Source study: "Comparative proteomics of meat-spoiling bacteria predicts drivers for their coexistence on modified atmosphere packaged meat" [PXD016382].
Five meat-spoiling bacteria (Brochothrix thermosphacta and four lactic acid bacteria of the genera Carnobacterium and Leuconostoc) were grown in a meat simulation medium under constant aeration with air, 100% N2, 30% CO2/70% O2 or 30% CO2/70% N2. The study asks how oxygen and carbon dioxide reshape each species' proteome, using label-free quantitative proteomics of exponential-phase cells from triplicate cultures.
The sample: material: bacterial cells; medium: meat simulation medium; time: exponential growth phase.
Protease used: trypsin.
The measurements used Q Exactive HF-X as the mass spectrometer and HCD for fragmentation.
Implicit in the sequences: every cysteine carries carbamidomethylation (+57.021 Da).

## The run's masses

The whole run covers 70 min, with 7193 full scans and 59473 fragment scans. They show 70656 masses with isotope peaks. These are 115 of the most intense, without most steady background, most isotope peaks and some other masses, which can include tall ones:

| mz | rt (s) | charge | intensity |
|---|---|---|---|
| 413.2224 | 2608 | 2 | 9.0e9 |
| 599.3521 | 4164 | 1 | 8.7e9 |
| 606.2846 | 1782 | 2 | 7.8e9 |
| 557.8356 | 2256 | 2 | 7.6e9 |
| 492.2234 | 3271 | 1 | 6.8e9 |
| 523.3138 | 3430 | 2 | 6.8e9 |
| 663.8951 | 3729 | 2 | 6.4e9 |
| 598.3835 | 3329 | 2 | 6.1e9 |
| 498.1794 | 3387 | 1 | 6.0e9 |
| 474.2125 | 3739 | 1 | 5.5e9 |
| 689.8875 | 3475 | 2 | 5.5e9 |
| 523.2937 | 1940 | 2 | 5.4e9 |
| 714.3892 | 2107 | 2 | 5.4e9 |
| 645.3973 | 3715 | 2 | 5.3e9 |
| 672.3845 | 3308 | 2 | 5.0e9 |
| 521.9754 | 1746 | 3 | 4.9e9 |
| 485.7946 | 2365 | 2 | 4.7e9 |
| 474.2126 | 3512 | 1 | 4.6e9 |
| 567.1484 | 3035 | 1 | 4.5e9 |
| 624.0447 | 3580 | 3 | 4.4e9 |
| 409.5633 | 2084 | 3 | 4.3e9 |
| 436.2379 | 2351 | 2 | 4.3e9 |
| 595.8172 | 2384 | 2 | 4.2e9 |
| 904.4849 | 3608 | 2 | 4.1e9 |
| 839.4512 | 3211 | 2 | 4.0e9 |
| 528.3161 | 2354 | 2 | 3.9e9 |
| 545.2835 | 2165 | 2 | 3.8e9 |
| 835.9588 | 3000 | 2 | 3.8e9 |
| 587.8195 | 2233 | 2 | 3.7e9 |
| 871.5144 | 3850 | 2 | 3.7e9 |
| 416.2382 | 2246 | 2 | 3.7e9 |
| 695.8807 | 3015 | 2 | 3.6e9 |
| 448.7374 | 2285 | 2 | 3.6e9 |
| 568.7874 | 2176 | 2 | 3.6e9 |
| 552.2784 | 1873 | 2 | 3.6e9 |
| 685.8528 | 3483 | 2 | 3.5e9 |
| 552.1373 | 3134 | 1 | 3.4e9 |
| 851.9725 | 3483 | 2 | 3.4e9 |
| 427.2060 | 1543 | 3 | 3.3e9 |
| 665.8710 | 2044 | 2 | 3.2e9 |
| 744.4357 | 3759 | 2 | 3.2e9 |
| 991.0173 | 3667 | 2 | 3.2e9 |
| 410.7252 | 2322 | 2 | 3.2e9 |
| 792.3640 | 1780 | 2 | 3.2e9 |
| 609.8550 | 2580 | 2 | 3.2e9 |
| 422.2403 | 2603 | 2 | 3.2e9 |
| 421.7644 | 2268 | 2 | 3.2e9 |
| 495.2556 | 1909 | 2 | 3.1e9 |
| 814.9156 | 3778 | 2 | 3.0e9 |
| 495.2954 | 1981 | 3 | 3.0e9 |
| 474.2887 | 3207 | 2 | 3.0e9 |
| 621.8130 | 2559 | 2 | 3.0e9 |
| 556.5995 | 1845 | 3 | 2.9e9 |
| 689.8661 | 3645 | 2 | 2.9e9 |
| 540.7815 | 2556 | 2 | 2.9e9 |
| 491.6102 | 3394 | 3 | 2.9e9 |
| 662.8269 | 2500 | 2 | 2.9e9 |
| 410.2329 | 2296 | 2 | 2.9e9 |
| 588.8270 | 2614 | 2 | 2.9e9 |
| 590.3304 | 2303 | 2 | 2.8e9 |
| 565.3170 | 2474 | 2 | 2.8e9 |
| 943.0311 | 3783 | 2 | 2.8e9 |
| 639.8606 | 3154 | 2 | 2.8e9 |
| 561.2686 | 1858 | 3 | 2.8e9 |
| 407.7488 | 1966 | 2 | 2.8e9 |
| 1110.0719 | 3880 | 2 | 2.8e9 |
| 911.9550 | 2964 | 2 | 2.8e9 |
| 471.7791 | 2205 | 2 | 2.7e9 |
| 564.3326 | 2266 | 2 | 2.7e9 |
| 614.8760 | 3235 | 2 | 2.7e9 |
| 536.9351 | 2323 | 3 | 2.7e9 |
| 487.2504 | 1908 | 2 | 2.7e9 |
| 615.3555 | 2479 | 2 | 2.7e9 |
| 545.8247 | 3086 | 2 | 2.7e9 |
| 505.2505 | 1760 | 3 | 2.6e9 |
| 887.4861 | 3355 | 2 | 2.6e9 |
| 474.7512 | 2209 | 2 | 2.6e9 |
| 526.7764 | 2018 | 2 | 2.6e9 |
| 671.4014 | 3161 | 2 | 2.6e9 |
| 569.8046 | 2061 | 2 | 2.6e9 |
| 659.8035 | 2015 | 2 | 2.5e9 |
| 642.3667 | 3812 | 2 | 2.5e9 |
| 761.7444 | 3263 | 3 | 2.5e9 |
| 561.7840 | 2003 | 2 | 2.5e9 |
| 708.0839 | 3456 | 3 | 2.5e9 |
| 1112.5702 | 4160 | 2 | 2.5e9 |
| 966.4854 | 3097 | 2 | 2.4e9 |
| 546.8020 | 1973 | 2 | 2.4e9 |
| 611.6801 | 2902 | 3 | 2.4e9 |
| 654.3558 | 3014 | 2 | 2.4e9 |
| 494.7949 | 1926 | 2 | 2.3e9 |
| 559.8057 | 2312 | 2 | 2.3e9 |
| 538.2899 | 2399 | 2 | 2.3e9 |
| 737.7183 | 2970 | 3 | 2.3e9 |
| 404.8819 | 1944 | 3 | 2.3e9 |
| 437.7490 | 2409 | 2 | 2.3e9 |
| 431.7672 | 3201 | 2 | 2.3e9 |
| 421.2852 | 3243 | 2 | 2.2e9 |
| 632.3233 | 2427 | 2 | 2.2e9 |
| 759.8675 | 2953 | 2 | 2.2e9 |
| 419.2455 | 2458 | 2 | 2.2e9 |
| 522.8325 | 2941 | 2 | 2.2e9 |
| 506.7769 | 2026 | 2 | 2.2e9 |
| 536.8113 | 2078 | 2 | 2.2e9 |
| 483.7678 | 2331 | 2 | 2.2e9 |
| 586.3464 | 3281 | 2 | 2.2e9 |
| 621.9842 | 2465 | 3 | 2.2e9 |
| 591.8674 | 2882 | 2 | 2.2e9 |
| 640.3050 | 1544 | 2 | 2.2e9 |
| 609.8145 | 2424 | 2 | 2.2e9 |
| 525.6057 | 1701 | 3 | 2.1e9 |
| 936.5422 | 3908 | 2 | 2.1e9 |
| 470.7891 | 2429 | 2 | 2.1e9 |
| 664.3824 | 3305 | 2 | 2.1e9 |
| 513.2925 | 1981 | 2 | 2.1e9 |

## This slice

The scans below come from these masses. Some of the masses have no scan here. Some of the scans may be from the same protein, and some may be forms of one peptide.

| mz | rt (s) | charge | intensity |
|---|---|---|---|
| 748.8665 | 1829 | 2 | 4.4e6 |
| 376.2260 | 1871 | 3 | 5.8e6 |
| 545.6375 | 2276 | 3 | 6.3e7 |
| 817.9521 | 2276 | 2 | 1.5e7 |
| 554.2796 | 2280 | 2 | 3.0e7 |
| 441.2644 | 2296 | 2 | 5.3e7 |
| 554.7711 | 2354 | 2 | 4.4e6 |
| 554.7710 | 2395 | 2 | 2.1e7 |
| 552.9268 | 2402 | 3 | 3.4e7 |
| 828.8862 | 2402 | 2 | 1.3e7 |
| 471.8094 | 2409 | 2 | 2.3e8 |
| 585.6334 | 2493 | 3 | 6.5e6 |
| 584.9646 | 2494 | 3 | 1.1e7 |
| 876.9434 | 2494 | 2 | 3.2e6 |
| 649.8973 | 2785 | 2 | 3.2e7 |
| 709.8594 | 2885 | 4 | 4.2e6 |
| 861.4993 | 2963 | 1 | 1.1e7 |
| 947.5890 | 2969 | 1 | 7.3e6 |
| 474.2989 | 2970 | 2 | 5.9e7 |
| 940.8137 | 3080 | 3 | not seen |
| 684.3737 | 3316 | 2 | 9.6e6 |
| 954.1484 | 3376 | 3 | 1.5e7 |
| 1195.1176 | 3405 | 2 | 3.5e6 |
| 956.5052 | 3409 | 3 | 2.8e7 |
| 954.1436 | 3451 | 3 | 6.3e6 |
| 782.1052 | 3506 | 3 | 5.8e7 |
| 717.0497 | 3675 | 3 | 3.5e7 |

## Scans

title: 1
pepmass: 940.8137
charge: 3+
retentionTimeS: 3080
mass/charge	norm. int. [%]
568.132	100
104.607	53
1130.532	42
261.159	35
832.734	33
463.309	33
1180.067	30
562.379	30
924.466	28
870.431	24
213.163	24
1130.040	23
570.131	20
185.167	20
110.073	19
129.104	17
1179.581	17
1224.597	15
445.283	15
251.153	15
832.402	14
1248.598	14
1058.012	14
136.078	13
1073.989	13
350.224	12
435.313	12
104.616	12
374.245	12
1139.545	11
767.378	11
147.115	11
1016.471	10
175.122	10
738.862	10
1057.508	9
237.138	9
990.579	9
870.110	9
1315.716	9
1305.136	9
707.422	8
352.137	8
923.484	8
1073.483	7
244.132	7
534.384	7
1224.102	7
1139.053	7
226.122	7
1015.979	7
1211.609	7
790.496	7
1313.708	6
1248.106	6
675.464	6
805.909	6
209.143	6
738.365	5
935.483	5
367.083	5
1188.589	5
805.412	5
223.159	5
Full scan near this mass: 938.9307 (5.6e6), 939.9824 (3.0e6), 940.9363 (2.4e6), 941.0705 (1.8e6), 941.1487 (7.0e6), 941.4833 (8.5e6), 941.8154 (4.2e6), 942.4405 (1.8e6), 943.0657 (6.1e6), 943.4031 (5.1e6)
Plausible peptides:
1. VILHVIDMSGSEGRDPYEDYVAINK (confidence 90%)
From: GTPase Obg (obgE, A0A2R7ZZN9)
Fragment annotation: 1130.532 is b20-NH3++ | 261.159 is y2 | 832.734 is y22+++ 13C | 463.309 is b4 | 1180.067 is b21-NH3++ | 562.379 is b5 | 213.163 is b2 | 1130.040 is b20-H2O++ | 185.167 is a2 | 110.073 is Imm-H | 129.104 is y1-H2O | 1224.597 is b22++ 13C | 445.283 is y4 | 832.402 is y22+++ | 1248.598 is y22++ 13C | 1058.012 is b19++ 13C | 136.078 is Imm-Y | 1073.989 is y19++ 13C | 350.224 is internal LHV | 435.313 is a4 | 374.245 is y3 | 1139.545 is b20++ 13C | 147.115 is y1 | 1057.508 is b19++ | 707.422 is y6 | 1073.483 is y19++ | 244.132 is y2-NH3 | 534.384 is a5 | 1224.102 is b22++ | 1139.053 is b20++ | 1015.979 is y18++ | 1211.609 is y10 | 790.496 is b7 | 1248.106 is y22++ | 675.464 is b6 | 805.909 is b15++ 13C | 935.483 is b17++ | 1188.589 is b21++ | 805.412 is b15++

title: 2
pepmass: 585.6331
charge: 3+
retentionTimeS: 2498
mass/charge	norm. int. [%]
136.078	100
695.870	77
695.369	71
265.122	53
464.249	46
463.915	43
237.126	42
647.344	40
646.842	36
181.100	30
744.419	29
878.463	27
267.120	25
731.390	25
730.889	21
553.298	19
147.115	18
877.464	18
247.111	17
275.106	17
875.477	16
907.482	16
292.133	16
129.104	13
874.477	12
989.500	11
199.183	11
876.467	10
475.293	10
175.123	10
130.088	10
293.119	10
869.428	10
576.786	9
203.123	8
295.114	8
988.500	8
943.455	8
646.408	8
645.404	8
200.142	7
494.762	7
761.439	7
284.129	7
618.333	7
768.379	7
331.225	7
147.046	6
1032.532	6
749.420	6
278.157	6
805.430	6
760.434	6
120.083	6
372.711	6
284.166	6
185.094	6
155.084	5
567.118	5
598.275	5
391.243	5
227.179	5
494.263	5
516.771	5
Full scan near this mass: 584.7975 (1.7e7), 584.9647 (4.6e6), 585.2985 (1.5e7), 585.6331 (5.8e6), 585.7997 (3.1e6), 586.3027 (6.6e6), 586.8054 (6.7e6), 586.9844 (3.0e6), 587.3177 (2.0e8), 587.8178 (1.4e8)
Plausible peptides:
1. EYAPGEYEIIAGERR picked at isotope +2 (confidence 90%)
From: Nucleoid occlusion protein (noc, A0A2R8A4P8)
Fragment annotation: 136.078 is Imm-Y | 695.870 is y12++ 13C | 695.369 is y12++ | 265.122 is a2 | 464.249 is y12+++ 13C | 463.915 is y12+++ | 647.344 is y11++ 13C | 646.842 is y11++ | 731.390 is y13++ 13C | 730.889 is y13++ | 275.106 is b2-H2O | 175.123 is y1 | 293.119 is b2 | 284.129 is internal PGE | 618.333 is y10++ | 331.225 is y2

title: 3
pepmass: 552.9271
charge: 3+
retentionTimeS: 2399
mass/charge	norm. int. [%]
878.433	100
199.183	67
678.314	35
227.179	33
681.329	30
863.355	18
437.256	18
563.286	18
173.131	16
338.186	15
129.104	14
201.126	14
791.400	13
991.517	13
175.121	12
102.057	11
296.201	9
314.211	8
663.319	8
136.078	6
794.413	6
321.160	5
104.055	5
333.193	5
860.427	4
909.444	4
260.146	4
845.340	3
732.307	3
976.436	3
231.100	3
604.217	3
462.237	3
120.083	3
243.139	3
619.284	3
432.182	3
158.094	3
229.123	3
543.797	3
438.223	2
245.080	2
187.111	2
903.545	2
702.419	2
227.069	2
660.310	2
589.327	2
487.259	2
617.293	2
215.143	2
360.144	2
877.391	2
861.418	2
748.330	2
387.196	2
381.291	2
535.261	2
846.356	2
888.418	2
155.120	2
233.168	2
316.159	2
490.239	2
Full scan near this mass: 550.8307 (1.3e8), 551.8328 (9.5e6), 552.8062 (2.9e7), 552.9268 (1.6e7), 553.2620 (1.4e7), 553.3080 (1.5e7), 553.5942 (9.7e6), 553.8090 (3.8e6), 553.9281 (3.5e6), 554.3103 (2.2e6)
Plausible peptides:
1. MKTEEEDLEDVYR (confidence 99%)
From: Nucleoid occlusion protein (noc, A0A2R8A4P8)
Fragment annotation: 681.329 is y5 | 863.355 is b7 | 437.256 is y3 | 338.186 is y2 | 175.121 is y1 | 102.057 is Imm-E | 663.319 is y5-H2O | 136.078 is Imm-Y | 794.413 is y6 | 321.160 is y2-NH3 | 104.055 is Imm-M | 909.444 is y7 | 260.146 is b2 | 845.340 is b7-H2O | 976.436 is b8 | 619.284 is b5 | 432.182 is b7++ | 158.094 is y1-NH3 | 360.144 is internal TEE | 748.330 is b6 | 535.261 is y4-NH3 | 490.239 is b4
Further peaks fit a co-eluting peptide: ILSIDTETGR, 2+, precursor 552.81. Ions: 227.179 is b2 | 314.211 is b3 | 333.193 is y3 | 462.237 is y4 | 563.286 is y5 | 678.314 is y6 | 791.400 is y7 | 878.433 is y8 | 991.517 is y9

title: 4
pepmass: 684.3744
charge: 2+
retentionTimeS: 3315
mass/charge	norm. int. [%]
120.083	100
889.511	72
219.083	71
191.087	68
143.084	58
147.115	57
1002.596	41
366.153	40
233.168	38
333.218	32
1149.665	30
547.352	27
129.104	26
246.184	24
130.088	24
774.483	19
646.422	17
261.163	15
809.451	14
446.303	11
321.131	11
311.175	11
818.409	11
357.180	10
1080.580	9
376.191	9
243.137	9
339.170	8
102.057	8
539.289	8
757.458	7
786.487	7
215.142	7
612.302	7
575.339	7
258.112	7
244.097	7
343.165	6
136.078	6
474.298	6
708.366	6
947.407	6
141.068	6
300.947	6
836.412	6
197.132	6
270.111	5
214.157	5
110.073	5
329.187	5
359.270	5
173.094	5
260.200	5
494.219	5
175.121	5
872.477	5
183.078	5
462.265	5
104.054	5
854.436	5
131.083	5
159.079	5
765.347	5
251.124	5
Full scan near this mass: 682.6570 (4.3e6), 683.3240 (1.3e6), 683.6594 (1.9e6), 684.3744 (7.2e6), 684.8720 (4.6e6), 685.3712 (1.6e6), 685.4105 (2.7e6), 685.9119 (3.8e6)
Plausible peptides:
1. SMFLDQVTISVK (confidence 99%)
From: GTPase Obg (obgE, A0A2R7ZZN9)
Fragment annotation: 120.083 is Imm-F | 889.511 is y8 | 219.083 is b2 | 191.087 is a2 | 147.115 is y1 | 1002.596 is y9 | 366.153 is b3 | 233.168 is internal FL-CO | 333.218 is y3 | 1149.665 is y10 | 547.352 is y5 | 129.104 is y1-H2O | 246.184 is y2 | 130.088 is y1-NH3 | 774.483 is y7 | 646.422 is y6 | 261.163 is internal FL | 446.303 is y4 | 311.175 is internal QVT-H2O | 357.180 is internal LDQ | 376.191 is internal FLD | 757.458 is y7-NH3 | 215.142 is internal TI | 575.339 is y10++ | 244.097 is internal DQ | 343.165 is internal DQV | 197.132 is internal TI-H2O | 329.187 is internal QVT | 872.477 is y8-NH3 | 104.054 is Imm-M

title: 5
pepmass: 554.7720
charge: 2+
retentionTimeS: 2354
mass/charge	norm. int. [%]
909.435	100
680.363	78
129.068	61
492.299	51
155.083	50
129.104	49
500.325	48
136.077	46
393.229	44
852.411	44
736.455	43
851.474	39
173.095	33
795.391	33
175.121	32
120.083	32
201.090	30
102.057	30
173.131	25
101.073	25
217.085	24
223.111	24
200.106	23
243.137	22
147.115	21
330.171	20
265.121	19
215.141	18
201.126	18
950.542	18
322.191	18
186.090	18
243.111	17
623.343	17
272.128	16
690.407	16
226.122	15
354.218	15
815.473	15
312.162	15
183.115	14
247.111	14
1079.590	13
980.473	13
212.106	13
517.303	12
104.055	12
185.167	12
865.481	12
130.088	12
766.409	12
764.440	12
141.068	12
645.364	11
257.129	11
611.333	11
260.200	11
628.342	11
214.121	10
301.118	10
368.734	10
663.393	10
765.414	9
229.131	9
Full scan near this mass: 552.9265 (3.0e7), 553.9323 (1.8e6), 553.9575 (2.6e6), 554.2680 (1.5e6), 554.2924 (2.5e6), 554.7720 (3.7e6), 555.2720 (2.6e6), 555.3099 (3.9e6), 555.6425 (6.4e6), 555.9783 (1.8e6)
Plausible peptides:
1. AGAGGN(deam)GMVAFR (confidence 99%)
From: GTPase Obg (obgE, A0A2R7ZZN9)
Fragment annotation: 909.435 is y9 | 680.363 is y6 | 129.068 is b2 | 492.299 is y4 | 393.229 is y3 | 852.411 is y8 | 795.391 is y7 | 175.121 is y1 | 120.083 is Imm-F | 101.073 is a2 | 200.106 is b3 | 322.191 is y2 | 186.090 is internal GAG | 243.111 is internal GAGG | 623.343 is y5 | 980.473 is y10 | 104.055 is Imm-M | 257.129 is b4 | 301.118 is internal AGGN(deam) | 229.131 is a4

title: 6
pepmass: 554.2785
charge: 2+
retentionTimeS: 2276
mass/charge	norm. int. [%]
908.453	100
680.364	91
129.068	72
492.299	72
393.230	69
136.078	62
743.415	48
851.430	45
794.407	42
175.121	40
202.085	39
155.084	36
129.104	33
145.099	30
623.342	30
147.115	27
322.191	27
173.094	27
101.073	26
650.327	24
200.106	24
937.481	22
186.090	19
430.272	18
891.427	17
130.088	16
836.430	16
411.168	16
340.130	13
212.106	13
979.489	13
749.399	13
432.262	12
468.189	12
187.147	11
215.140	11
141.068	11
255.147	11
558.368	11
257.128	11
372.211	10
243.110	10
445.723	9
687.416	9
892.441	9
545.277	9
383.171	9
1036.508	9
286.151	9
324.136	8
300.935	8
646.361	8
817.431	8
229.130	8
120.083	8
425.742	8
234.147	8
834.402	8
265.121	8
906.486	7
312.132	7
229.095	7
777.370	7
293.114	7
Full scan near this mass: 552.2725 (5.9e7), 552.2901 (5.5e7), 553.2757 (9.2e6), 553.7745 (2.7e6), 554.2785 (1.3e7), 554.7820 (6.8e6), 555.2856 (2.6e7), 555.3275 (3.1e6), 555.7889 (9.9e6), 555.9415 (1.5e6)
Against scan 5, the neutral mass is about 0.99 Da lighter. Recurring here: that scan's b3, b4, y1, y2, y3, y4, y5 and y6. Moved by the same mass: scan 5's y7 to 794.407, y8 to 851.430, y9 to 908.453, y10 to 979.489.
Plausible peptides:
1. AGAGGNGMVAFR (confidence 99%)
From: GTPase Obg (obgE, A0A2R7ZZN9)
Fragment annotation: 908.453 is y9 | 680.364 is y6 | 129.068 is b2 | 492.299 is y4 | 393.230 is y3 | 851.430 is y8 | 794.407 is y7 | 175.121 is y1 | 623.342 is y5 | 322.191 is y2 | 101.073 is a2 | 200.106 is b3 | 186.090 is internal GAG | 891.427 is y9-NH3 | 411.168 is b6-NH3 | 979.489 is y10 | 468.189 is b7-NH3 | 257.128 is b4 | 243.110 is internal GAGG | 545.277 is prec-H2O++ | 1036.508 is y11 | 120.083 is Imm-F | 834.402 is y8-NH3 | 229.095 is internal GGN

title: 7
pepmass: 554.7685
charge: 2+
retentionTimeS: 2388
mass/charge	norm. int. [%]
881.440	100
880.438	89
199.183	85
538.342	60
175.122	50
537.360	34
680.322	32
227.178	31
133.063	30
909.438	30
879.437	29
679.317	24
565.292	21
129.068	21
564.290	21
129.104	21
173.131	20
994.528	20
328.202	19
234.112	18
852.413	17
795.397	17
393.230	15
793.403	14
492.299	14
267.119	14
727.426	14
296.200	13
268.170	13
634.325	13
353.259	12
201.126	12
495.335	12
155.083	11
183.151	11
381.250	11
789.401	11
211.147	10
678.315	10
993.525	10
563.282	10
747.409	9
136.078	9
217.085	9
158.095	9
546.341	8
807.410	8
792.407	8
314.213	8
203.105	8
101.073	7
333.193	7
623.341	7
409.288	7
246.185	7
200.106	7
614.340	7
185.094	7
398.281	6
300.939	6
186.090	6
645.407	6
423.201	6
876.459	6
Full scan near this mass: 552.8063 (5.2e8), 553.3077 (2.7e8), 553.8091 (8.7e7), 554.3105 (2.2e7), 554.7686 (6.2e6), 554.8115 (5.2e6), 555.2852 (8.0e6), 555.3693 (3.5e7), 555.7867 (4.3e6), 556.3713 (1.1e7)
The same precursor as scan 5. Shared peaks include scan 5's b3, y1, y3, y4, y5, y7, y8 and y9.
Plausible peptides:
1. AGAGGN(deam)GMVAFR (confidence 95%)
From: GTPase Obg (obgE, A0A2R7ZZN9)
Fragment annotation: 175.122 is y1 | 909.438 is y9 | 129.068 is b2 | 852.413 is y8 | 795.397 is y7 | 393.230 is y3 | 492.299 is y4 | 158.095 is y1-NH3 | 101.073 is a2 | 623.341 is y5 | 200.106 is b3

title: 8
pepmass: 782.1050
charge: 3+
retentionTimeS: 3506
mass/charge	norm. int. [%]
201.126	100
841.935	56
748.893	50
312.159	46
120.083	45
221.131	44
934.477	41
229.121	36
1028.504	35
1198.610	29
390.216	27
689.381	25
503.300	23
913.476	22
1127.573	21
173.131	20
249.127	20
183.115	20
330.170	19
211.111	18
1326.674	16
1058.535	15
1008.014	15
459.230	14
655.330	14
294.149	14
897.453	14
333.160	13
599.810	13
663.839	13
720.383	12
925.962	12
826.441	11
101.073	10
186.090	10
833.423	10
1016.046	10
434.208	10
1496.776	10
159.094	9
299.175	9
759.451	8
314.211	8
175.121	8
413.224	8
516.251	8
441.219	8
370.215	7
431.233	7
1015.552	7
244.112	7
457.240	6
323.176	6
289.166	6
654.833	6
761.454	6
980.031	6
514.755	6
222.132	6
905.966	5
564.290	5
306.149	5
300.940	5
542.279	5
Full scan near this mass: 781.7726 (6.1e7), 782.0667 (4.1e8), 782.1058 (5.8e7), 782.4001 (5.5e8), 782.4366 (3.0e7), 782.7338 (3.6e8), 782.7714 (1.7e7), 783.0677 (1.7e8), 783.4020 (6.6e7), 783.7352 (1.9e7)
Plausible peptides:
1. SLLALNEEEQKEVVATIISEK picked at isotope +1 (confidence 50%)
2. another sequence or form (confidence 50%)
From: Nucleoid occlusion protein (noc, A0A2R8A4P8), if the peptide is right
Fragment annotation: 201.126 is b2 | 1127.573 is b10 | 173.131 is a2 | 183.115 is b2-H2O | 101.073 is Imm-Q | 1016.046 is y18++ 13C | 314.211 is b3 | 1015.552 is y18++ | 761.454 is y7 | 980.031 is y17++

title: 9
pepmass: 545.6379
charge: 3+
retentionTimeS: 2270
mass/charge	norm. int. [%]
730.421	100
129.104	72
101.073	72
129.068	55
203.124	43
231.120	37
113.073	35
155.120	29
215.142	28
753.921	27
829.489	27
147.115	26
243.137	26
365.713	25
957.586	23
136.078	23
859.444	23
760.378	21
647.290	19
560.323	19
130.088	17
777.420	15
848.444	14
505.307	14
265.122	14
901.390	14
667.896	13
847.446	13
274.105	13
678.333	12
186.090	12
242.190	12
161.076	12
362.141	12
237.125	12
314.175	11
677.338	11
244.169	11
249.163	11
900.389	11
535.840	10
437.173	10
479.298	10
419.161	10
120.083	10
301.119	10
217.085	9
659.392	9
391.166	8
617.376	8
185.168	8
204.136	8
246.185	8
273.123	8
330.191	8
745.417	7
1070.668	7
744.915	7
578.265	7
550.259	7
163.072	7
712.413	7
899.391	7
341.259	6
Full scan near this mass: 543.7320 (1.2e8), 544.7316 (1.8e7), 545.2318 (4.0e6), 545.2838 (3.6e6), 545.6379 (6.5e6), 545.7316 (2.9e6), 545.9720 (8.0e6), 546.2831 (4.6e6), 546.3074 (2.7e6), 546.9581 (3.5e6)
Plausible peptides:
1. GAGDTYIKVPQGTTVK (confidence 99%)
From: GTPase Obg (obgE, A0A2R7ZZN9)
Fragment annotation: 730.421 is y7 | 129.104 is y1-H2O | 101.073 is a2 | 129.068 is b2 | 753.921 is y14++ | 829.489 is y8 | 147.115 is y1 | 365.713 is y7++ | 957.586 is y9 | 136.078 is Imm-Y | 130.088 is y1-NH3 | 505.307 is y5 | 265.122 is internal TY | 667.896 is y12++ | 274.105 is internal GDT | 186.090 is b3 | 242.190 is internal IK | 237.125 is internal TY-CO | 535.840 is y10++ | 437.173 is internal GDTY | 479.298 is y9++ | 301.119 is b4 | 217.085 is internal DT | 617.376 is y11++ | 246.185 is y2 | 273.123 is a4 | 745.417 is y14-H2O++ 13C | 1070.668 is y10 | 744.915 is y14-H2O++ | 712.413 is y7-H2O | 341.259 is internal IKV

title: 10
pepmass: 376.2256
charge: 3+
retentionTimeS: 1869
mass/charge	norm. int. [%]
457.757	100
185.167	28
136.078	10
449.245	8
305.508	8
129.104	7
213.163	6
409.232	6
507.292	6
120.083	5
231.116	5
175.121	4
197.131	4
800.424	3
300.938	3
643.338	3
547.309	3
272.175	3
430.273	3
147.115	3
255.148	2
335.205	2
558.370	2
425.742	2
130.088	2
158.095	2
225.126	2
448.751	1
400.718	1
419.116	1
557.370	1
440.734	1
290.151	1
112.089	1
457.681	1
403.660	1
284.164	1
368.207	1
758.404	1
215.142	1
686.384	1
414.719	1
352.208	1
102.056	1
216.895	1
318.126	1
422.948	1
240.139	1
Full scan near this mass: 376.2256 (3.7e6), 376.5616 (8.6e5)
Plausible peptides:
1. IVPNRFQPR (confidence 99%)
From: Nucleoid occlusion protein (noc, A0A2R8A4P8)
Fragment annotation: 457.757 is y7++ | 185.167 is a2 | 449.245 is y7-NH3++ | 305.508 is y7+++ | 213.163 is b2 | 409.232 is y6++ | 507.292 is y8++ | 120.083 is Imm-F | 175.121 is y1 | 197.131 is internal VP | 800.424 is y6-NH3 | 643.338 is internal PNRFQ | 547.309 is y4 | 272.175 is y2 | 255.148 is y2-NH3 | 158.095 is y1-NH3 | 400.718 is y6-NH3++ | 112.089 is Imm-R-NH3 | 368.207 is internal PNR | 686.384 is y5-NH3 | 352.208 is y5++

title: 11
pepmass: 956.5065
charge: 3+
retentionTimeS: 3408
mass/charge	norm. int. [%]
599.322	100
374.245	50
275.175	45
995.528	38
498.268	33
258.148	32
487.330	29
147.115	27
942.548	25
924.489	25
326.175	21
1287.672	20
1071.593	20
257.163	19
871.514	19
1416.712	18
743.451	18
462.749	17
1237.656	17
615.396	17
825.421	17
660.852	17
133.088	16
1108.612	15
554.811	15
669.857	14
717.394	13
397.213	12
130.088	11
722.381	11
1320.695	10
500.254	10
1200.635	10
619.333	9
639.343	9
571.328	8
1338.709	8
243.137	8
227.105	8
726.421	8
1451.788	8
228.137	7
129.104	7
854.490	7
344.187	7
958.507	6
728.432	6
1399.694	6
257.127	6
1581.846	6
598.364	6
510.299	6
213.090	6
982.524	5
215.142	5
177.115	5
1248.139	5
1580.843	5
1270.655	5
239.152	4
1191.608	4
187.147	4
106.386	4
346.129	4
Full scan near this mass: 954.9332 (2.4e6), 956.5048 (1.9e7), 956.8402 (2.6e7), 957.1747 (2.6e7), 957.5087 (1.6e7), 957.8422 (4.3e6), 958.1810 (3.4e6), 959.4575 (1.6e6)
Plausible peptides:
1. RDEVVPEVALETIESEEAQQQLVQK (confidence 99%)
From: Nucleoid occlusion protein (noc, A0A2R8A4P8)
Fragment annotation: 599.322 is b5 | 374.245 is y3 | 275.175 is y2 | 995.528 is b9 | 498.268 is b9++ | 258.148 is y2-NH3 | 487.330 is y4 | 147.115 is y1 | 942.548 is y8 | 924.489 is b8 | 326.175 is internal VPE | 1287.672 is y11 | 1071.593 is y9 | 257.163 is y2-H2O | 871.514 is y7 | 1416.712 is y12 | 743.451 is y6 | 462.749 is b8++ | 1237.656 is b11 | 615.396 is y5 | 825.421 is b7 | 660.852 is b12-H2O++ | 1108.612 is b10 | 554.811 is b10++ | 669.857 is b12++ | 717.394 is b13-H2O++ | 397.213 is internal PEVA | 130.088 is y1-NH3 | 1320.695 is b12-H2O | 500.254 is b4 | 1200.635 is y10 | 619.333 is b11++ | 639.343 is internal PEVALE | 571.328 is a5 | 1338.709 is b12 | 243.137 is internal LE | 227.105 is internal PE | 726.421 is y6-NH3 | 1451.788 is b13 | 228.137 is internal VQ | 129.104 is y1-H2O | 854.490 is y7-NH3 | 344.187 is internal LET | 1399.694 is y12-NH3 | 257.127 is internal QQ | 1581.846 is b14 13C | 598.364 is y5-NH3 | 510.299 is internal PEVAL | 215.142 is internal TI | 1580.843 is b14 | 1270.655 is y11-NH3 | 187.147 is internal TI-CO | 346.129 is internal ESE

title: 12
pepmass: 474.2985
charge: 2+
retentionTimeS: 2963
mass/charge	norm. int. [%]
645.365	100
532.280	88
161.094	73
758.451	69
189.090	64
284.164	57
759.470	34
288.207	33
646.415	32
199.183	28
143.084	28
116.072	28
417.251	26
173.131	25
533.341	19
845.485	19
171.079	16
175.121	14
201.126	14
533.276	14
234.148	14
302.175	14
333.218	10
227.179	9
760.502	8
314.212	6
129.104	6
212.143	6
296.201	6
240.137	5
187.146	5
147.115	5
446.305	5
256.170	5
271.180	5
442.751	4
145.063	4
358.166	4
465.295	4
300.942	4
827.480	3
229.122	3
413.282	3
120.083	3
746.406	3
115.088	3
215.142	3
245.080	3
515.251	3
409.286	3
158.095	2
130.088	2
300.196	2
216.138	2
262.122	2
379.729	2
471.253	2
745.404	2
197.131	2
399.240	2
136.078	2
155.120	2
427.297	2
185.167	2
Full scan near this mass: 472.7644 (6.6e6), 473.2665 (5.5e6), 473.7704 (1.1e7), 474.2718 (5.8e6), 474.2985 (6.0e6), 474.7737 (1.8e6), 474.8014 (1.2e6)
Plausible peptides:
1. STILSIVSK (confidence 99%)
From: GTPase Obg (obgE, A0A2R7ZZN9)
Fragment annotation: 161.094 is a2 | 189.090 is b2 | 284.164 is b3-H2O | 533.341 is y5 | 171.079 is b2-H2O | 234.148 is y2 | 302.175 is b3 | 333.218 is y3 | 314.212 is internal ILS | 129.104 is y1-H2O | 296.201 is internal ILS-H2O | 147.115 is y1 | 446.305 is y4 | 465.295 is prec-H2O++ | 413.282 is internal LSIV | 215.142 is y4-NH3++ | 130.088 is y1-NH3 | 300.196 is internal SIV | 216.138 is y2-H2O | 427.297 is internal ILSI

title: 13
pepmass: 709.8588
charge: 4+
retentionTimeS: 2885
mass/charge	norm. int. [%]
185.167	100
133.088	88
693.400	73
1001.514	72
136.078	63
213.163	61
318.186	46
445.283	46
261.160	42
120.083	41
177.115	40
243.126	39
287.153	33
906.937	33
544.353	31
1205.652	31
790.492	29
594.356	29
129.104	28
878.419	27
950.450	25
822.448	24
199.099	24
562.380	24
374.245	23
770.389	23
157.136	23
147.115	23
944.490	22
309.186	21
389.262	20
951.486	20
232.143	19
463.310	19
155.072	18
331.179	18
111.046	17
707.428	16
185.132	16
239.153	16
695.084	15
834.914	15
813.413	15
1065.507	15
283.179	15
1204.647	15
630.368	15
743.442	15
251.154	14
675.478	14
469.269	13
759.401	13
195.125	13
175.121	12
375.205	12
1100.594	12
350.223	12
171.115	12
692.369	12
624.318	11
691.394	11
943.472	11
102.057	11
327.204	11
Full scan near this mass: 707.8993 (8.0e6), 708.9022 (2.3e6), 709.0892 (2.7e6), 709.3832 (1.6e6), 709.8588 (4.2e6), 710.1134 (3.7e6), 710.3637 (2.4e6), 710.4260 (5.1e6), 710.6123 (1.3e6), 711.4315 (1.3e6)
Against scan 1, the neutral mass is about 15.99 Da heavier. Shared peaks include that scan's b2, b4, b5, b7, y1, y2, y3 and y4. Shifted by that mass, divided by the ion's charge: scan 1's b15++ to 813.413, b17++ to 943.472, b19++ to 1065.507.
Plausible peptides:
1. VILHVIDM(ox)SGSEGRDPYEDYVAINK (confidence 99%)
From: GTPase Obg (obgE, A0A2R7ZZN9)
Fragment annotation: 185.167 is a2 | 136.078 is Imm-Y | 213.163 is b2 | 445.283 is y4 | 261.160 is y2 | 906.937 is y16++ | 544.353 is y5 | 790.492 is b7 | 129.104 is y1-H2O | 878.419 is y15++ | 950.450 is y17++ | 822.448 is y7 | 562.380 is b5 | 374.245 is y3 | 770.389 is y13++ | 147.115 is y1 | 951.486 is y8 | 463.310 is b4 | 834.914 is y14++ | 813.413 is b15++ | 1065.507 is b19++ | 469.269 is b8++ | 350.223 is internal LHV | 943.472 is b17++ | 102.057 is Imm-E

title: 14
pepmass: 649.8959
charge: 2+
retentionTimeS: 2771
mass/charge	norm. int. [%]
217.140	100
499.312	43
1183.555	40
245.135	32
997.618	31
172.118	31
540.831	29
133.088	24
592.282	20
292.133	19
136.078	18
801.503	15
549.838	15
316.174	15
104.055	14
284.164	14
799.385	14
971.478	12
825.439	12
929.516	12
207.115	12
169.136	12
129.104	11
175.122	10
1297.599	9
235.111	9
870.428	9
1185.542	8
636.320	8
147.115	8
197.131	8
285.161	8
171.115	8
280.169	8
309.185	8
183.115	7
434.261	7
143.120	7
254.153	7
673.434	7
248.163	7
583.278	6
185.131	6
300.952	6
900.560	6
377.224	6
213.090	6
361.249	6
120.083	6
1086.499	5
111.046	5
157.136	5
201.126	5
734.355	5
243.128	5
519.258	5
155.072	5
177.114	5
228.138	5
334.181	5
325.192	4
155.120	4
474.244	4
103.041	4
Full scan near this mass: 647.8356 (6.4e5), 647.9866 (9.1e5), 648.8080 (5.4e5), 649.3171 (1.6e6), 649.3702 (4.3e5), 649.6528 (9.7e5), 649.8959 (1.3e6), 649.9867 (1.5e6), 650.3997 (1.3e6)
Plausible peptides:
1. LSTPVQQALLTK (confidence 99%)
From: Nucleoid occlusion protein (noc, A0A2R8A4P8)
Fragment annotation: 499.312 is y9++ | 997.618 is y9 | 540.831 is y10-H2O++ | 549.838 is y10++ | 284.164 is b3-H2O | 129.104 is y1-H2O | 147.115 is y1 | 183.115 is b2-H2O | 673.434 is y6 | 248.163 is y2 | 900.560 is y8 | 361.249 is y3 | 201.126 is b2 | 325.192 is internal PVQ
Further peaks fit a co-eluting peptide: MIAYGLNPDTAYSDMKR, 3+, precursor 649.32. Ions: 175.122 is y1 | 245.135 is b2 | 316.174 is b3 | 434.261 is y3 | 636.320 is y5 | 799.385 is y6 | 870.428 is y7 | 971.478 is y8 | 1086.499 is y9 | 1183.555 is y10 | 1297.599 is y11

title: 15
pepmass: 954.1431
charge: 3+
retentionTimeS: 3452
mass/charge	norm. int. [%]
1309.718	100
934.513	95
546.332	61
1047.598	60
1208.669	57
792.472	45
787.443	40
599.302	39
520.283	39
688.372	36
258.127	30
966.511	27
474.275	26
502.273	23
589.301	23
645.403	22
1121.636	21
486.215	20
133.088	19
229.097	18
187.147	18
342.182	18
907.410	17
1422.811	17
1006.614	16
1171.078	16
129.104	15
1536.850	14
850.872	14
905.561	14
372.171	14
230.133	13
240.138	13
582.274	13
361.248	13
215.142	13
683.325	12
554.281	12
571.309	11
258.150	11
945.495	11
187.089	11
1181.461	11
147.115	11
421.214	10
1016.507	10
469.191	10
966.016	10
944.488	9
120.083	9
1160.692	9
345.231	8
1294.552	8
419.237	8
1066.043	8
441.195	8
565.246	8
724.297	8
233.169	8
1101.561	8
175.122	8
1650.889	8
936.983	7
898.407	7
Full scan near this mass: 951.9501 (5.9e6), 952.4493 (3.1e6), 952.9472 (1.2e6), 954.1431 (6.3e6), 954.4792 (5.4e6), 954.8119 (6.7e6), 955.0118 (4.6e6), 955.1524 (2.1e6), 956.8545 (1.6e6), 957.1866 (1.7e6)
Plausible peptides:
1. EKYVPDGGPAGGDGGN(deam)GGNIIFVVDEGLR (confidence 70%)
2. EKYVPDGGPAGGDGGNGGN(deam)IIFVVDEGLR (confidence 5%)
3. another sequence or form (confidence 25%)
From: GTPase Obg (obgE, A0A2R7ZZN9), if the peptide is right
Fragment annotation, assuming the first: 934.513 is y8 | 1047.598 is y9 | 787.443 is y7 | 520.283 is b4 | 688.372 is y6 | 474.275 is y4 | 502.273 is b4-H2O | 589.301 is y5 | 229.097 is internal GGN | 342.182 is internal GGNI | 907.410 is b20++ | 1171.078 is y25++ | 850.872 is b19++ | 240.138 is b2-H2O | 258.150 is b2 | 421.214 is b3 | 120.083 is Imm-F | 1160.692 is y10 | 345.231 is y3 | 175.122 is y1 | 898.407 is b20-H2O++

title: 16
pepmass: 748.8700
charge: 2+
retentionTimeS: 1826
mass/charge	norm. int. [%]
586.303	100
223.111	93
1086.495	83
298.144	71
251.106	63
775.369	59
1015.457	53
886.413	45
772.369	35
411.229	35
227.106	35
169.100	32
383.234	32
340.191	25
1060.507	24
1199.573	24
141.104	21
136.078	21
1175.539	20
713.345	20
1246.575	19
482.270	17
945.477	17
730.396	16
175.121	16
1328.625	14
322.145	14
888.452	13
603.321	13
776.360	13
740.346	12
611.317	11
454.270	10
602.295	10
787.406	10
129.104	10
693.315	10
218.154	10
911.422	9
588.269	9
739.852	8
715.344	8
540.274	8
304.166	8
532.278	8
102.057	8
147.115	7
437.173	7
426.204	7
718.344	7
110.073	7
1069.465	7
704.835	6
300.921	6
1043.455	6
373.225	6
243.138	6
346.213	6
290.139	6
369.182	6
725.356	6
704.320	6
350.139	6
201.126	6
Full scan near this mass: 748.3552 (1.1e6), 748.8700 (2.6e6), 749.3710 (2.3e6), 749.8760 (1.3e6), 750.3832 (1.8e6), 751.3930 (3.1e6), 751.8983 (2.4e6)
Plausible peptides:
1. APEIAENGEPGQER (confidence 90%)
From: GTPase Obg (obgE, A0A2R7ZZN9)
Fragment annotation: 586.303 is y5 | 1086.495 is y10 | 298.144 is b3 | 1015.457 is y9 | 886.413 is y8 | 772.369 is y7 | 411.229 is b4 | 227.106 is internal PE | 169.100 is b2 | 383.234 is a4 | 340.191 is internal PEI | 1199.573 is y11 | 141.104 is a2 | 1175.539 is b12-H2O | 713.345 is y13++ | 482.270 is b5 | 175.121 is y1 | 1328.625 is y12 | 740.346 is prec-NH3++ | 611.317 is b6 | 454.270 is a5 | 911.422 is b9 | 739.852 is prec-H2O++ | 715.344 is y6 | 540.274 is internal PEIAE | 304.166 is y2 | 102.057 is Imm-E | 1069.465 is y10-NH3 | 704.835 is y13-NH3++ | 243.138 is internal EI | 725.356 is b7

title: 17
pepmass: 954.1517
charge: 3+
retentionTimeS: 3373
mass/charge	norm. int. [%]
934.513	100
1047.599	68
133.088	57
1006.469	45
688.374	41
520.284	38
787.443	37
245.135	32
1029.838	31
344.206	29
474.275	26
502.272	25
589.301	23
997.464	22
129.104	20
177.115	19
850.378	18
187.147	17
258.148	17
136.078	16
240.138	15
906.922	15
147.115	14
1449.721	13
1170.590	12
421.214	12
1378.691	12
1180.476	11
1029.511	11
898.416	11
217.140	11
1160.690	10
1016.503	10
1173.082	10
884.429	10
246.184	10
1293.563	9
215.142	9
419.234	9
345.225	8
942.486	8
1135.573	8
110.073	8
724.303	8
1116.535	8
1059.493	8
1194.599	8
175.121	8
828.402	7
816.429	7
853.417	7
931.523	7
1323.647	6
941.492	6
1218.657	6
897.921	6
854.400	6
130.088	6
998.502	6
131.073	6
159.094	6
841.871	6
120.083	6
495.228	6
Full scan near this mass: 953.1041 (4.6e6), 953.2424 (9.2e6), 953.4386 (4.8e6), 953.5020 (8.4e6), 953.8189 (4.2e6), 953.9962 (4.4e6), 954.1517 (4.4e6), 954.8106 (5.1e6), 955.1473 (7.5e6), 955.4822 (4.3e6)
Plausible peptides:
1. EKYVPDGGPAGGDGGNGGNIIFVVDEGLR picked at isotope +1 (confidence 90%)
From: GTPase Obg (obgE, A0A2R7ZZN9)
Fragment annotation: 934.513 is y8 | 1047.599 is y9 | 688.374 is y6 | 520.284 is b4 | 787.443 is y7 | 474.275 is y4 | 502.272 is b4-H2O | 589.301 is y5 | 850.378 is b19++ | 258.148 is b2 | 136.078 is Imm-Y | 240.138 is b2-H2O | 906.922 is b20++ | 1170.590 is y25++ | 421.214 is b3 | 898.416 is b20-NH3++ | 1160.690 is y10 | 345.225 is y3 | 175.121 is y1 | 828.402 is b8-H2O | 897.921 is b20-H2O++ | 841.871 is b19-NH3++ | 120.083 is Imm-F | 495.228 is internal PDGGPA

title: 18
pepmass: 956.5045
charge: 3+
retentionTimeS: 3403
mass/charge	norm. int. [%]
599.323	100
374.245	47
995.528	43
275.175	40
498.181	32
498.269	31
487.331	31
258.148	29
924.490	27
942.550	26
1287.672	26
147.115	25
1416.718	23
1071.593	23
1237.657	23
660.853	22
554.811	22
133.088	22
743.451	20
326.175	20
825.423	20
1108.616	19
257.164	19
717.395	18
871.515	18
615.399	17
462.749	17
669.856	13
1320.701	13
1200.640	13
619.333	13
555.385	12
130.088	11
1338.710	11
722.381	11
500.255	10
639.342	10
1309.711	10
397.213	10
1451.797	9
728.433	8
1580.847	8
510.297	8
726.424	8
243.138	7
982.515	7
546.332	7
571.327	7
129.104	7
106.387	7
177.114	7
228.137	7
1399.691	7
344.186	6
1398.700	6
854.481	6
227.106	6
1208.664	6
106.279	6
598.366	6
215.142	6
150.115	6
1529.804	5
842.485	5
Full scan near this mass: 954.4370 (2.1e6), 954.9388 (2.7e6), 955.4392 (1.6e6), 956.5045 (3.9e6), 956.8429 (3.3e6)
The same precursor as scan 11 and at about the same time. Shared peaks include that scan's y4, y6, y7, y8, y9, y10, y11 and y12.
Plausible peptides:
1. RDEVVPEVALETIESEEAQQQLVQK (confidence 99%)
From: Nucleoid occlusion protein (noc, A0A2R8A4P8)
Fragment annotation: 599.323 is b5 | 374.245 is y3 | 995.528 is b9 | 275.175 is y2 | 498.269 is b9++ | 487.331 is y4 | 258.148 is y2-NH3 | 924.490 is b8 | 942.550 is y8 | 1287.672 is y11 | 147.115 is y1 | 1416.718 is y12 | 1071.593 is y9 | 1237.657 is b11 | 660.853 is b12-H2O++ | 554.811 is b10++ | 743.451 is y6 | 326.175 is internal VPE | 825.423 is b7 | 1108.616 is b10 | 257.164 is y2-H2O | 717.395 is b13-H2O++ | 871.515 is y7 | 462.749 is b8++ | 669.856 is b12++ | 1320.701 is b12-H2O | 1200.640 is y10 | 619.333 is b11++ | 130.088 is y1-NH3 | 1338.710 is b12 | 500.255 is b4 | 639.342 is internal PEVALE | 397.213 is internal PEVA | 1451.797 is b13 | 1580.847 is b14 | 510.297 is internal PEVAL | 726.424 is y6-NH3 | 243.138 is internal LE | 571.327 is a5 | 129.104 is y1-H2O | 228.137 is internal VQ | 1399.691 is y12-NH3 | 344.186 is internal LET | 1398.700 is y12-H2O | 854.481 is y7-NH3 | 227.106 is internal PE | 598.366 is y5-NH3 | 215.142 is internal TI | 1529.804 is y13

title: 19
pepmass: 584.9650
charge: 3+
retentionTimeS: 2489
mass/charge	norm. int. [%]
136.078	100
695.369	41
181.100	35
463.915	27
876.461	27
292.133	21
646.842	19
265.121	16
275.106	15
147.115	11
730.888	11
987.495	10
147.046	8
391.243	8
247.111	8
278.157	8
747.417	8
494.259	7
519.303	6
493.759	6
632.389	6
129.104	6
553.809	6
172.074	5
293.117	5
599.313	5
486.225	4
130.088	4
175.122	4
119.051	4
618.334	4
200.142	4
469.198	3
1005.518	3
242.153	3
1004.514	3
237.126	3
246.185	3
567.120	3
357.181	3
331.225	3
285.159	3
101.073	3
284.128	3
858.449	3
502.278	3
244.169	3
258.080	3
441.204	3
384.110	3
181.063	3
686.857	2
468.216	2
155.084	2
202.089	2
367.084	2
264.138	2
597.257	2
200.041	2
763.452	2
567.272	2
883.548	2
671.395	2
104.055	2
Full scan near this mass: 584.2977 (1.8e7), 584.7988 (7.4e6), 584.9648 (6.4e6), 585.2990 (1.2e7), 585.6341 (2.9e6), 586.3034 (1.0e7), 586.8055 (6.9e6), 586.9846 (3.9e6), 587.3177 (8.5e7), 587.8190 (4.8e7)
Plausible peptides:
1. EYAPGEYEIIAGERR (confidence 99%)
From: Nucleoid occlusion protein (noc, A0A2R8A4P8)
Fragment annotation: 136.078 is Imm-Y | 695.369 is y12++ | 463.915 is y12+++ | 646.842 is y11++ | 265.121 is a2 | 275.106 is b2-H2O | 730.888 is y13++ | 553.809 is y9++ | 293.117 is b2 | 175.122 is y1 | 618.334 is y10++ | 242.153 is internal IAG | 331.225 is y2 | 284.128 is internal PGE | 686.857 is y12-NH3++ | 155.084 is internal PG
Further peaks fit a co-eluting peptide: YQEDIQLMK, 2+, precursor 584.30. Ions: 147.115 is y1 | 278.157 is y2 | 292.133 is b2 | 391.243 is y3 | 519.303 is y4 | 632.389 is y5 | 747.417 is y6 | 876.461 is y7

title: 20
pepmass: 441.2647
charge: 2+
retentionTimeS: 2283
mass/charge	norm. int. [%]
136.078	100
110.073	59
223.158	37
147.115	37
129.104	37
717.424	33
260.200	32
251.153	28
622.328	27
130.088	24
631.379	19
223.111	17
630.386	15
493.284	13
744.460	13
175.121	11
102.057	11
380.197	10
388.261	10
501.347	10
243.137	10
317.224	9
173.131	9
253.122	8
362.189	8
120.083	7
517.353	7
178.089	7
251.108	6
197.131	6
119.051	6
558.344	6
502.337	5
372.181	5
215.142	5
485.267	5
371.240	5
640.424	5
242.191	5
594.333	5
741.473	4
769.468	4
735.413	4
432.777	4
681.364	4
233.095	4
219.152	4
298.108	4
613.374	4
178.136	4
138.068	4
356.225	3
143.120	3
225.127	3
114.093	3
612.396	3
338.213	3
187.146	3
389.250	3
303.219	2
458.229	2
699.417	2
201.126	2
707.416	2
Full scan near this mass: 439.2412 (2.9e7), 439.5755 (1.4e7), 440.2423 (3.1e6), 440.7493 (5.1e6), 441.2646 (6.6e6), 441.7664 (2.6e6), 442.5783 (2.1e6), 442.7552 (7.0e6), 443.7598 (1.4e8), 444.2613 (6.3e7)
Plausible peptides:
1. HIELELK (confidence 99%)
From: GTPase Obg (obgE, A0A2R7ZZN9)
Fragment annotation: 110.073 is Imm-H | 223.158 is a2 | 147.115 is y1 | 129.104 is y1-H2O | 260.200 is y2 | 251.153 is b2 | 622.328 is b5 | 130.088 is y1-NH3 | 631.379 is y5 | 493.284 is b4 | 744.460 is y6 | 102.057 is Imm-E | 380.197 is b3 | 362.189 is b3-H2O | 372.181 is internal ELE | 485.267 is internal IELE | 242.191 is y2-H2O | 594.333 is a5 | 735.413 is b6 | 356.225 is internal IEL | 338.213 is internal IEL-H2O | 707.416 is a6
Further peaks fit a co-eluting peptide: YSELAGLK, 2+, precursor 440.75. Ions: 251.108 is b2 | 317.224 is y3 | 388.261 is y4 | 501.347 is y5 | 630.386 is y6 | 717.424 is y7

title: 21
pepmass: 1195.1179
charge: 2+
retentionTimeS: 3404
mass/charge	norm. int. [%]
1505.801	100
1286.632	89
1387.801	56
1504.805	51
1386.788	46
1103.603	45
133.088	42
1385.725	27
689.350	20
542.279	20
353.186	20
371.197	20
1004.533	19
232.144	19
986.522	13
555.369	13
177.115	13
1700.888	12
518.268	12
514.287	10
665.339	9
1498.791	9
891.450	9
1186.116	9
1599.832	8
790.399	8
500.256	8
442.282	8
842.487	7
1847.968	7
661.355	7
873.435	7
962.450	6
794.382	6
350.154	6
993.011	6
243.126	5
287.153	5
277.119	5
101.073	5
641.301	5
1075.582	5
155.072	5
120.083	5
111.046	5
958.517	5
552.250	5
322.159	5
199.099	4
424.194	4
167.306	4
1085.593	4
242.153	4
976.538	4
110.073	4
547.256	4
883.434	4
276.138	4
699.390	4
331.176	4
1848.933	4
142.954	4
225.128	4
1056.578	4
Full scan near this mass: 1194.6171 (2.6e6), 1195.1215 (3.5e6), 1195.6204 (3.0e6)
Plausible peptides:
1. IGAYHFTTLVPNLGMVQAEDGR (confidence 99%)
From: GTPase Obg (obgE, A0A2R7ZZN9)
Fragment annotation: 1286.632 is y12 | 1103.603 is b10 | 689.350 is b6 | 542.279 is b5 | 1004.533 is b9 | 232.144 is y2 | 986.522 is b9-H2O | 1700.888 is y16 | 514.287 is a5 | 1498.791 is y14 | 891.450 is b8 | 1186.116 is prec-H2O++ | 1599.832 is y15 | 790.399 is b7 | 1847.968 is y17 | 661.355 is a6 | 873.435 is b8-H2O | 962.450 is y9 | 993.011 is y18++ | 101.073 is Imm-Q | 120.083 is Imm-F | 1085.593 is b10-H2O | 242.153 is b3 | 976.538 is a9 | 110.073 is Imm-H | 547.256 is y5

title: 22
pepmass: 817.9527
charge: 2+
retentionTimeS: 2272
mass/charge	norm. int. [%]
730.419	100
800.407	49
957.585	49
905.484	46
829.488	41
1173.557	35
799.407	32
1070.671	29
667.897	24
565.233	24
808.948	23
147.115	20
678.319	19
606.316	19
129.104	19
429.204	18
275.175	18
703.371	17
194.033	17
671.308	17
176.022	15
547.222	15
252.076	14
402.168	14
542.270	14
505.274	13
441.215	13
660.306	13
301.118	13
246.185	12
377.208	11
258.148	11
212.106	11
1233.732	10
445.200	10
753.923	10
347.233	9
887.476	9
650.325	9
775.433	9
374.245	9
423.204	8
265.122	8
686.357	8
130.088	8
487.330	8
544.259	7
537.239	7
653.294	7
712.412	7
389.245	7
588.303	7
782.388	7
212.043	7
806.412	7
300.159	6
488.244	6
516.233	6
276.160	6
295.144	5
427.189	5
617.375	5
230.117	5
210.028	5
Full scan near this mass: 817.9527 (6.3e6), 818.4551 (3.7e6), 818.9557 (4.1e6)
Same neutral mass as scan 9, in a different charge state and at about the same time. Recurring here: scan 9's y2, y7, y8, y9, y10, y11++, y12++ and y14++.
Plausible peptides:
1. GAGDTYIKVPQGTTVK (confidence 99%)
From: GTPase Obg (obgE, A0A2R7ZZN9)
Fragment annotation: 730.419 is y7 | 957.585 is y9 | 905.484 is b9 | 829.488 is y8 | 1070.671 is y10 | 667.897 is y12++ | 565.233 is b6 | 808.948 is prec-H2O++ | 147.115 is y1 | 678.319 is b7 | 129.104 is y1-H2O | 547.222 is b6-H2O | 402.168 is b5 | 660.306 is b7-H2O | 301.118 is b4 | 246.185 is y2 | 1233.732 is y11 | 753.923 is y14++ | 347.233 is y3 | 887.476 is b9-H2O | 650.325 is a7 | 265.122 is internal TY | 686.357 is b14-H2O++ | 130.088 is y1-NH3 | 537.239 is a6 | 712.412 is y7-H2O | 806.412 is b8 | 617.375 is y11++

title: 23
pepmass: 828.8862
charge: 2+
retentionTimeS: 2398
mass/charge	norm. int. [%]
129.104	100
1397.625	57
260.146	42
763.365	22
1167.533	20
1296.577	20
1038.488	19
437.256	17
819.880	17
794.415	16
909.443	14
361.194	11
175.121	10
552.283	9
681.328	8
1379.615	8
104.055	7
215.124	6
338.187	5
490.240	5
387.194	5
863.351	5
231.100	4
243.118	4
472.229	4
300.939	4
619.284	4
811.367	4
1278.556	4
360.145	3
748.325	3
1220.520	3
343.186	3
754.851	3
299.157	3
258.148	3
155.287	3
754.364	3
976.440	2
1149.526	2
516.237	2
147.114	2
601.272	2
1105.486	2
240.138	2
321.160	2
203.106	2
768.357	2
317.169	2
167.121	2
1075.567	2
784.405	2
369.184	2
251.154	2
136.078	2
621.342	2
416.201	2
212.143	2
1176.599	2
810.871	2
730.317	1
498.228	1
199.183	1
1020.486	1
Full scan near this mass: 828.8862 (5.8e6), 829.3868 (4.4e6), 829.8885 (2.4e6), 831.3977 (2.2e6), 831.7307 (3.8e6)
The same neutral mass as scan 3, at another charge and at about the same time. Shared peaks include that scan's b7, b8, y1, y2, y3, y5, y6 and y7.
Plausible peptides:
1. MKTEEEDLEDVYR (confidence 99%)
From: Nucleoid occlusion protein (noc, A0A2R8A4P8)
Fragment annotation: 1397.625 is y11 | 260.146 is b2 | 763.365 is y12++ | 1167.533 is y9 | 1296.577 is y10 | 1038.488 is y8 | 437.256 is y3 | 819.880 is prec-H2O++ | 794.415 is y6 | 909.443 is y7 | 361.194 is b3 | 175.121 is y1 | 552.283 is y4 | 681.328 is y5 | 1379.615 is y11-H2O | 104.055 is Imm-M | 338.187 is y2 | 490.240 is b4 | 863.351 is b7 | 231.100 is internal TE | 243.118 is b2-NH3 | 472.229 is b4-H2O | 619.284 is b5 | 1278.556 is y10-H2O | 360.145 is internal TEE | 748.325 is b6 | 1220.520 is b10 | 343.186 is b3-H2O | 754.851 is y12-NH3++ | 754.364 is y12-H2O++ | 976.440 is b8 | 1149.526 is y9-H2O | 601.272 is b5-H2O | 1105.486 is b9 | 321.160 is y2-NH3 | 203.106 is internal TE-CO | 136.078 is Imm-Y | 730.317 is b6-H2O | 1020.486 is y8-H2O

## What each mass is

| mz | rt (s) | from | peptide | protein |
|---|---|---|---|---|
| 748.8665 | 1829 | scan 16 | APEIAENGEPGQER | obgE |
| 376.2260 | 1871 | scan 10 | IVPNRFQPR | noc |
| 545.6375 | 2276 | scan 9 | GAGDTYIKVPQGTTVK | obgE |
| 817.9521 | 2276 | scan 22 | GAGDTYIKVPQGTTVK | obgE |
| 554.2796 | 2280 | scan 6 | AGAGGNGMVAFR | obgE |
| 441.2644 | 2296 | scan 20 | HIELELK | obgE |
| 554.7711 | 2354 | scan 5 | AGAGGN(deam)GMVAFR | obgE |
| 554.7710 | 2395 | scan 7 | AGAGGN(deam)GMVAFR | obgE |
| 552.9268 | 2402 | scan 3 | MKTEEEDLEDVYR | noc |
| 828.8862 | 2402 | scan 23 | MKTEEEDLEDVYR | noc |
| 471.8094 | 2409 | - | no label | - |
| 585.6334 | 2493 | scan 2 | EYAPGEYEIIAGERR picked at isotope +2 | noc |
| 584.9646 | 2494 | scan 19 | EYAPGEYEIIAGERR | noc |
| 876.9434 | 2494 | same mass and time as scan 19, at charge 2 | EYAPGEYEIIAGERR | noc |
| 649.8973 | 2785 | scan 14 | LSTPVQQALLTK | noc |
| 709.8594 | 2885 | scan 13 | VILHVIDM(ox)SGSEGRDPYEDYVAINK | obgE |
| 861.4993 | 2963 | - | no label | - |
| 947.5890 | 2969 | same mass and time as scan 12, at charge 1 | STILSIVSK | obgE |
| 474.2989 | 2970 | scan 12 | STILSIVSK | obgE |
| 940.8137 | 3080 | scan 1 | VILHVIDMSGSEGRDPYEDYVAINK | obgE |
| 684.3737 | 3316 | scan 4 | SMFLDQVTISVK | obgE |
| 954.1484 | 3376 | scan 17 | EKYVPDGGPAGGDGGNGGNIIFVVDEGLR picked at isotope +1 | obgE |
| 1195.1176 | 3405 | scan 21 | IGAYHFTTLVPNLGMVQAEDGR | obgE |
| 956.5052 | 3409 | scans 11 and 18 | RDEVVPEVALETIESEEAQQQLVQK | noc |
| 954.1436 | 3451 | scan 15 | EKYVPDGGPAGGDGGN(deam)GGNIIFVVDEGLR (uncertain) | obgE, if the peptide is right |
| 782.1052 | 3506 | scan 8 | SLLALNEEEQKEVVATIISEK picked at isotope +1 (uncertain) | noc, if the peptide is right |
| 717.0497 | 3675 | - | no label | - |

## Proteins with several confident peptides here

- Scans 1, 4, 5, 6, 7, 9, 12, 13, 16, 17, 20, 21 and 22: 9 peptides of GTPase Obg (obgE, A0A2R7ZZN9). These scans cover residues 2-25, 27-55, 83-98, 138-158, 174-182, 187-208 and 241-265 of its 437 residues. Scan 15 may belong here too.
- Scans 2, 3, 10, 11, 14, 18, 19 and 23: 5 peptides of Nucleoid occlusion protein (noc, A0A2R8A4P8). These scans cover residues 19-43, 49-57, 85-99, 180-191 and 277-289 of its 300 residues. Scan 8 may belong here too.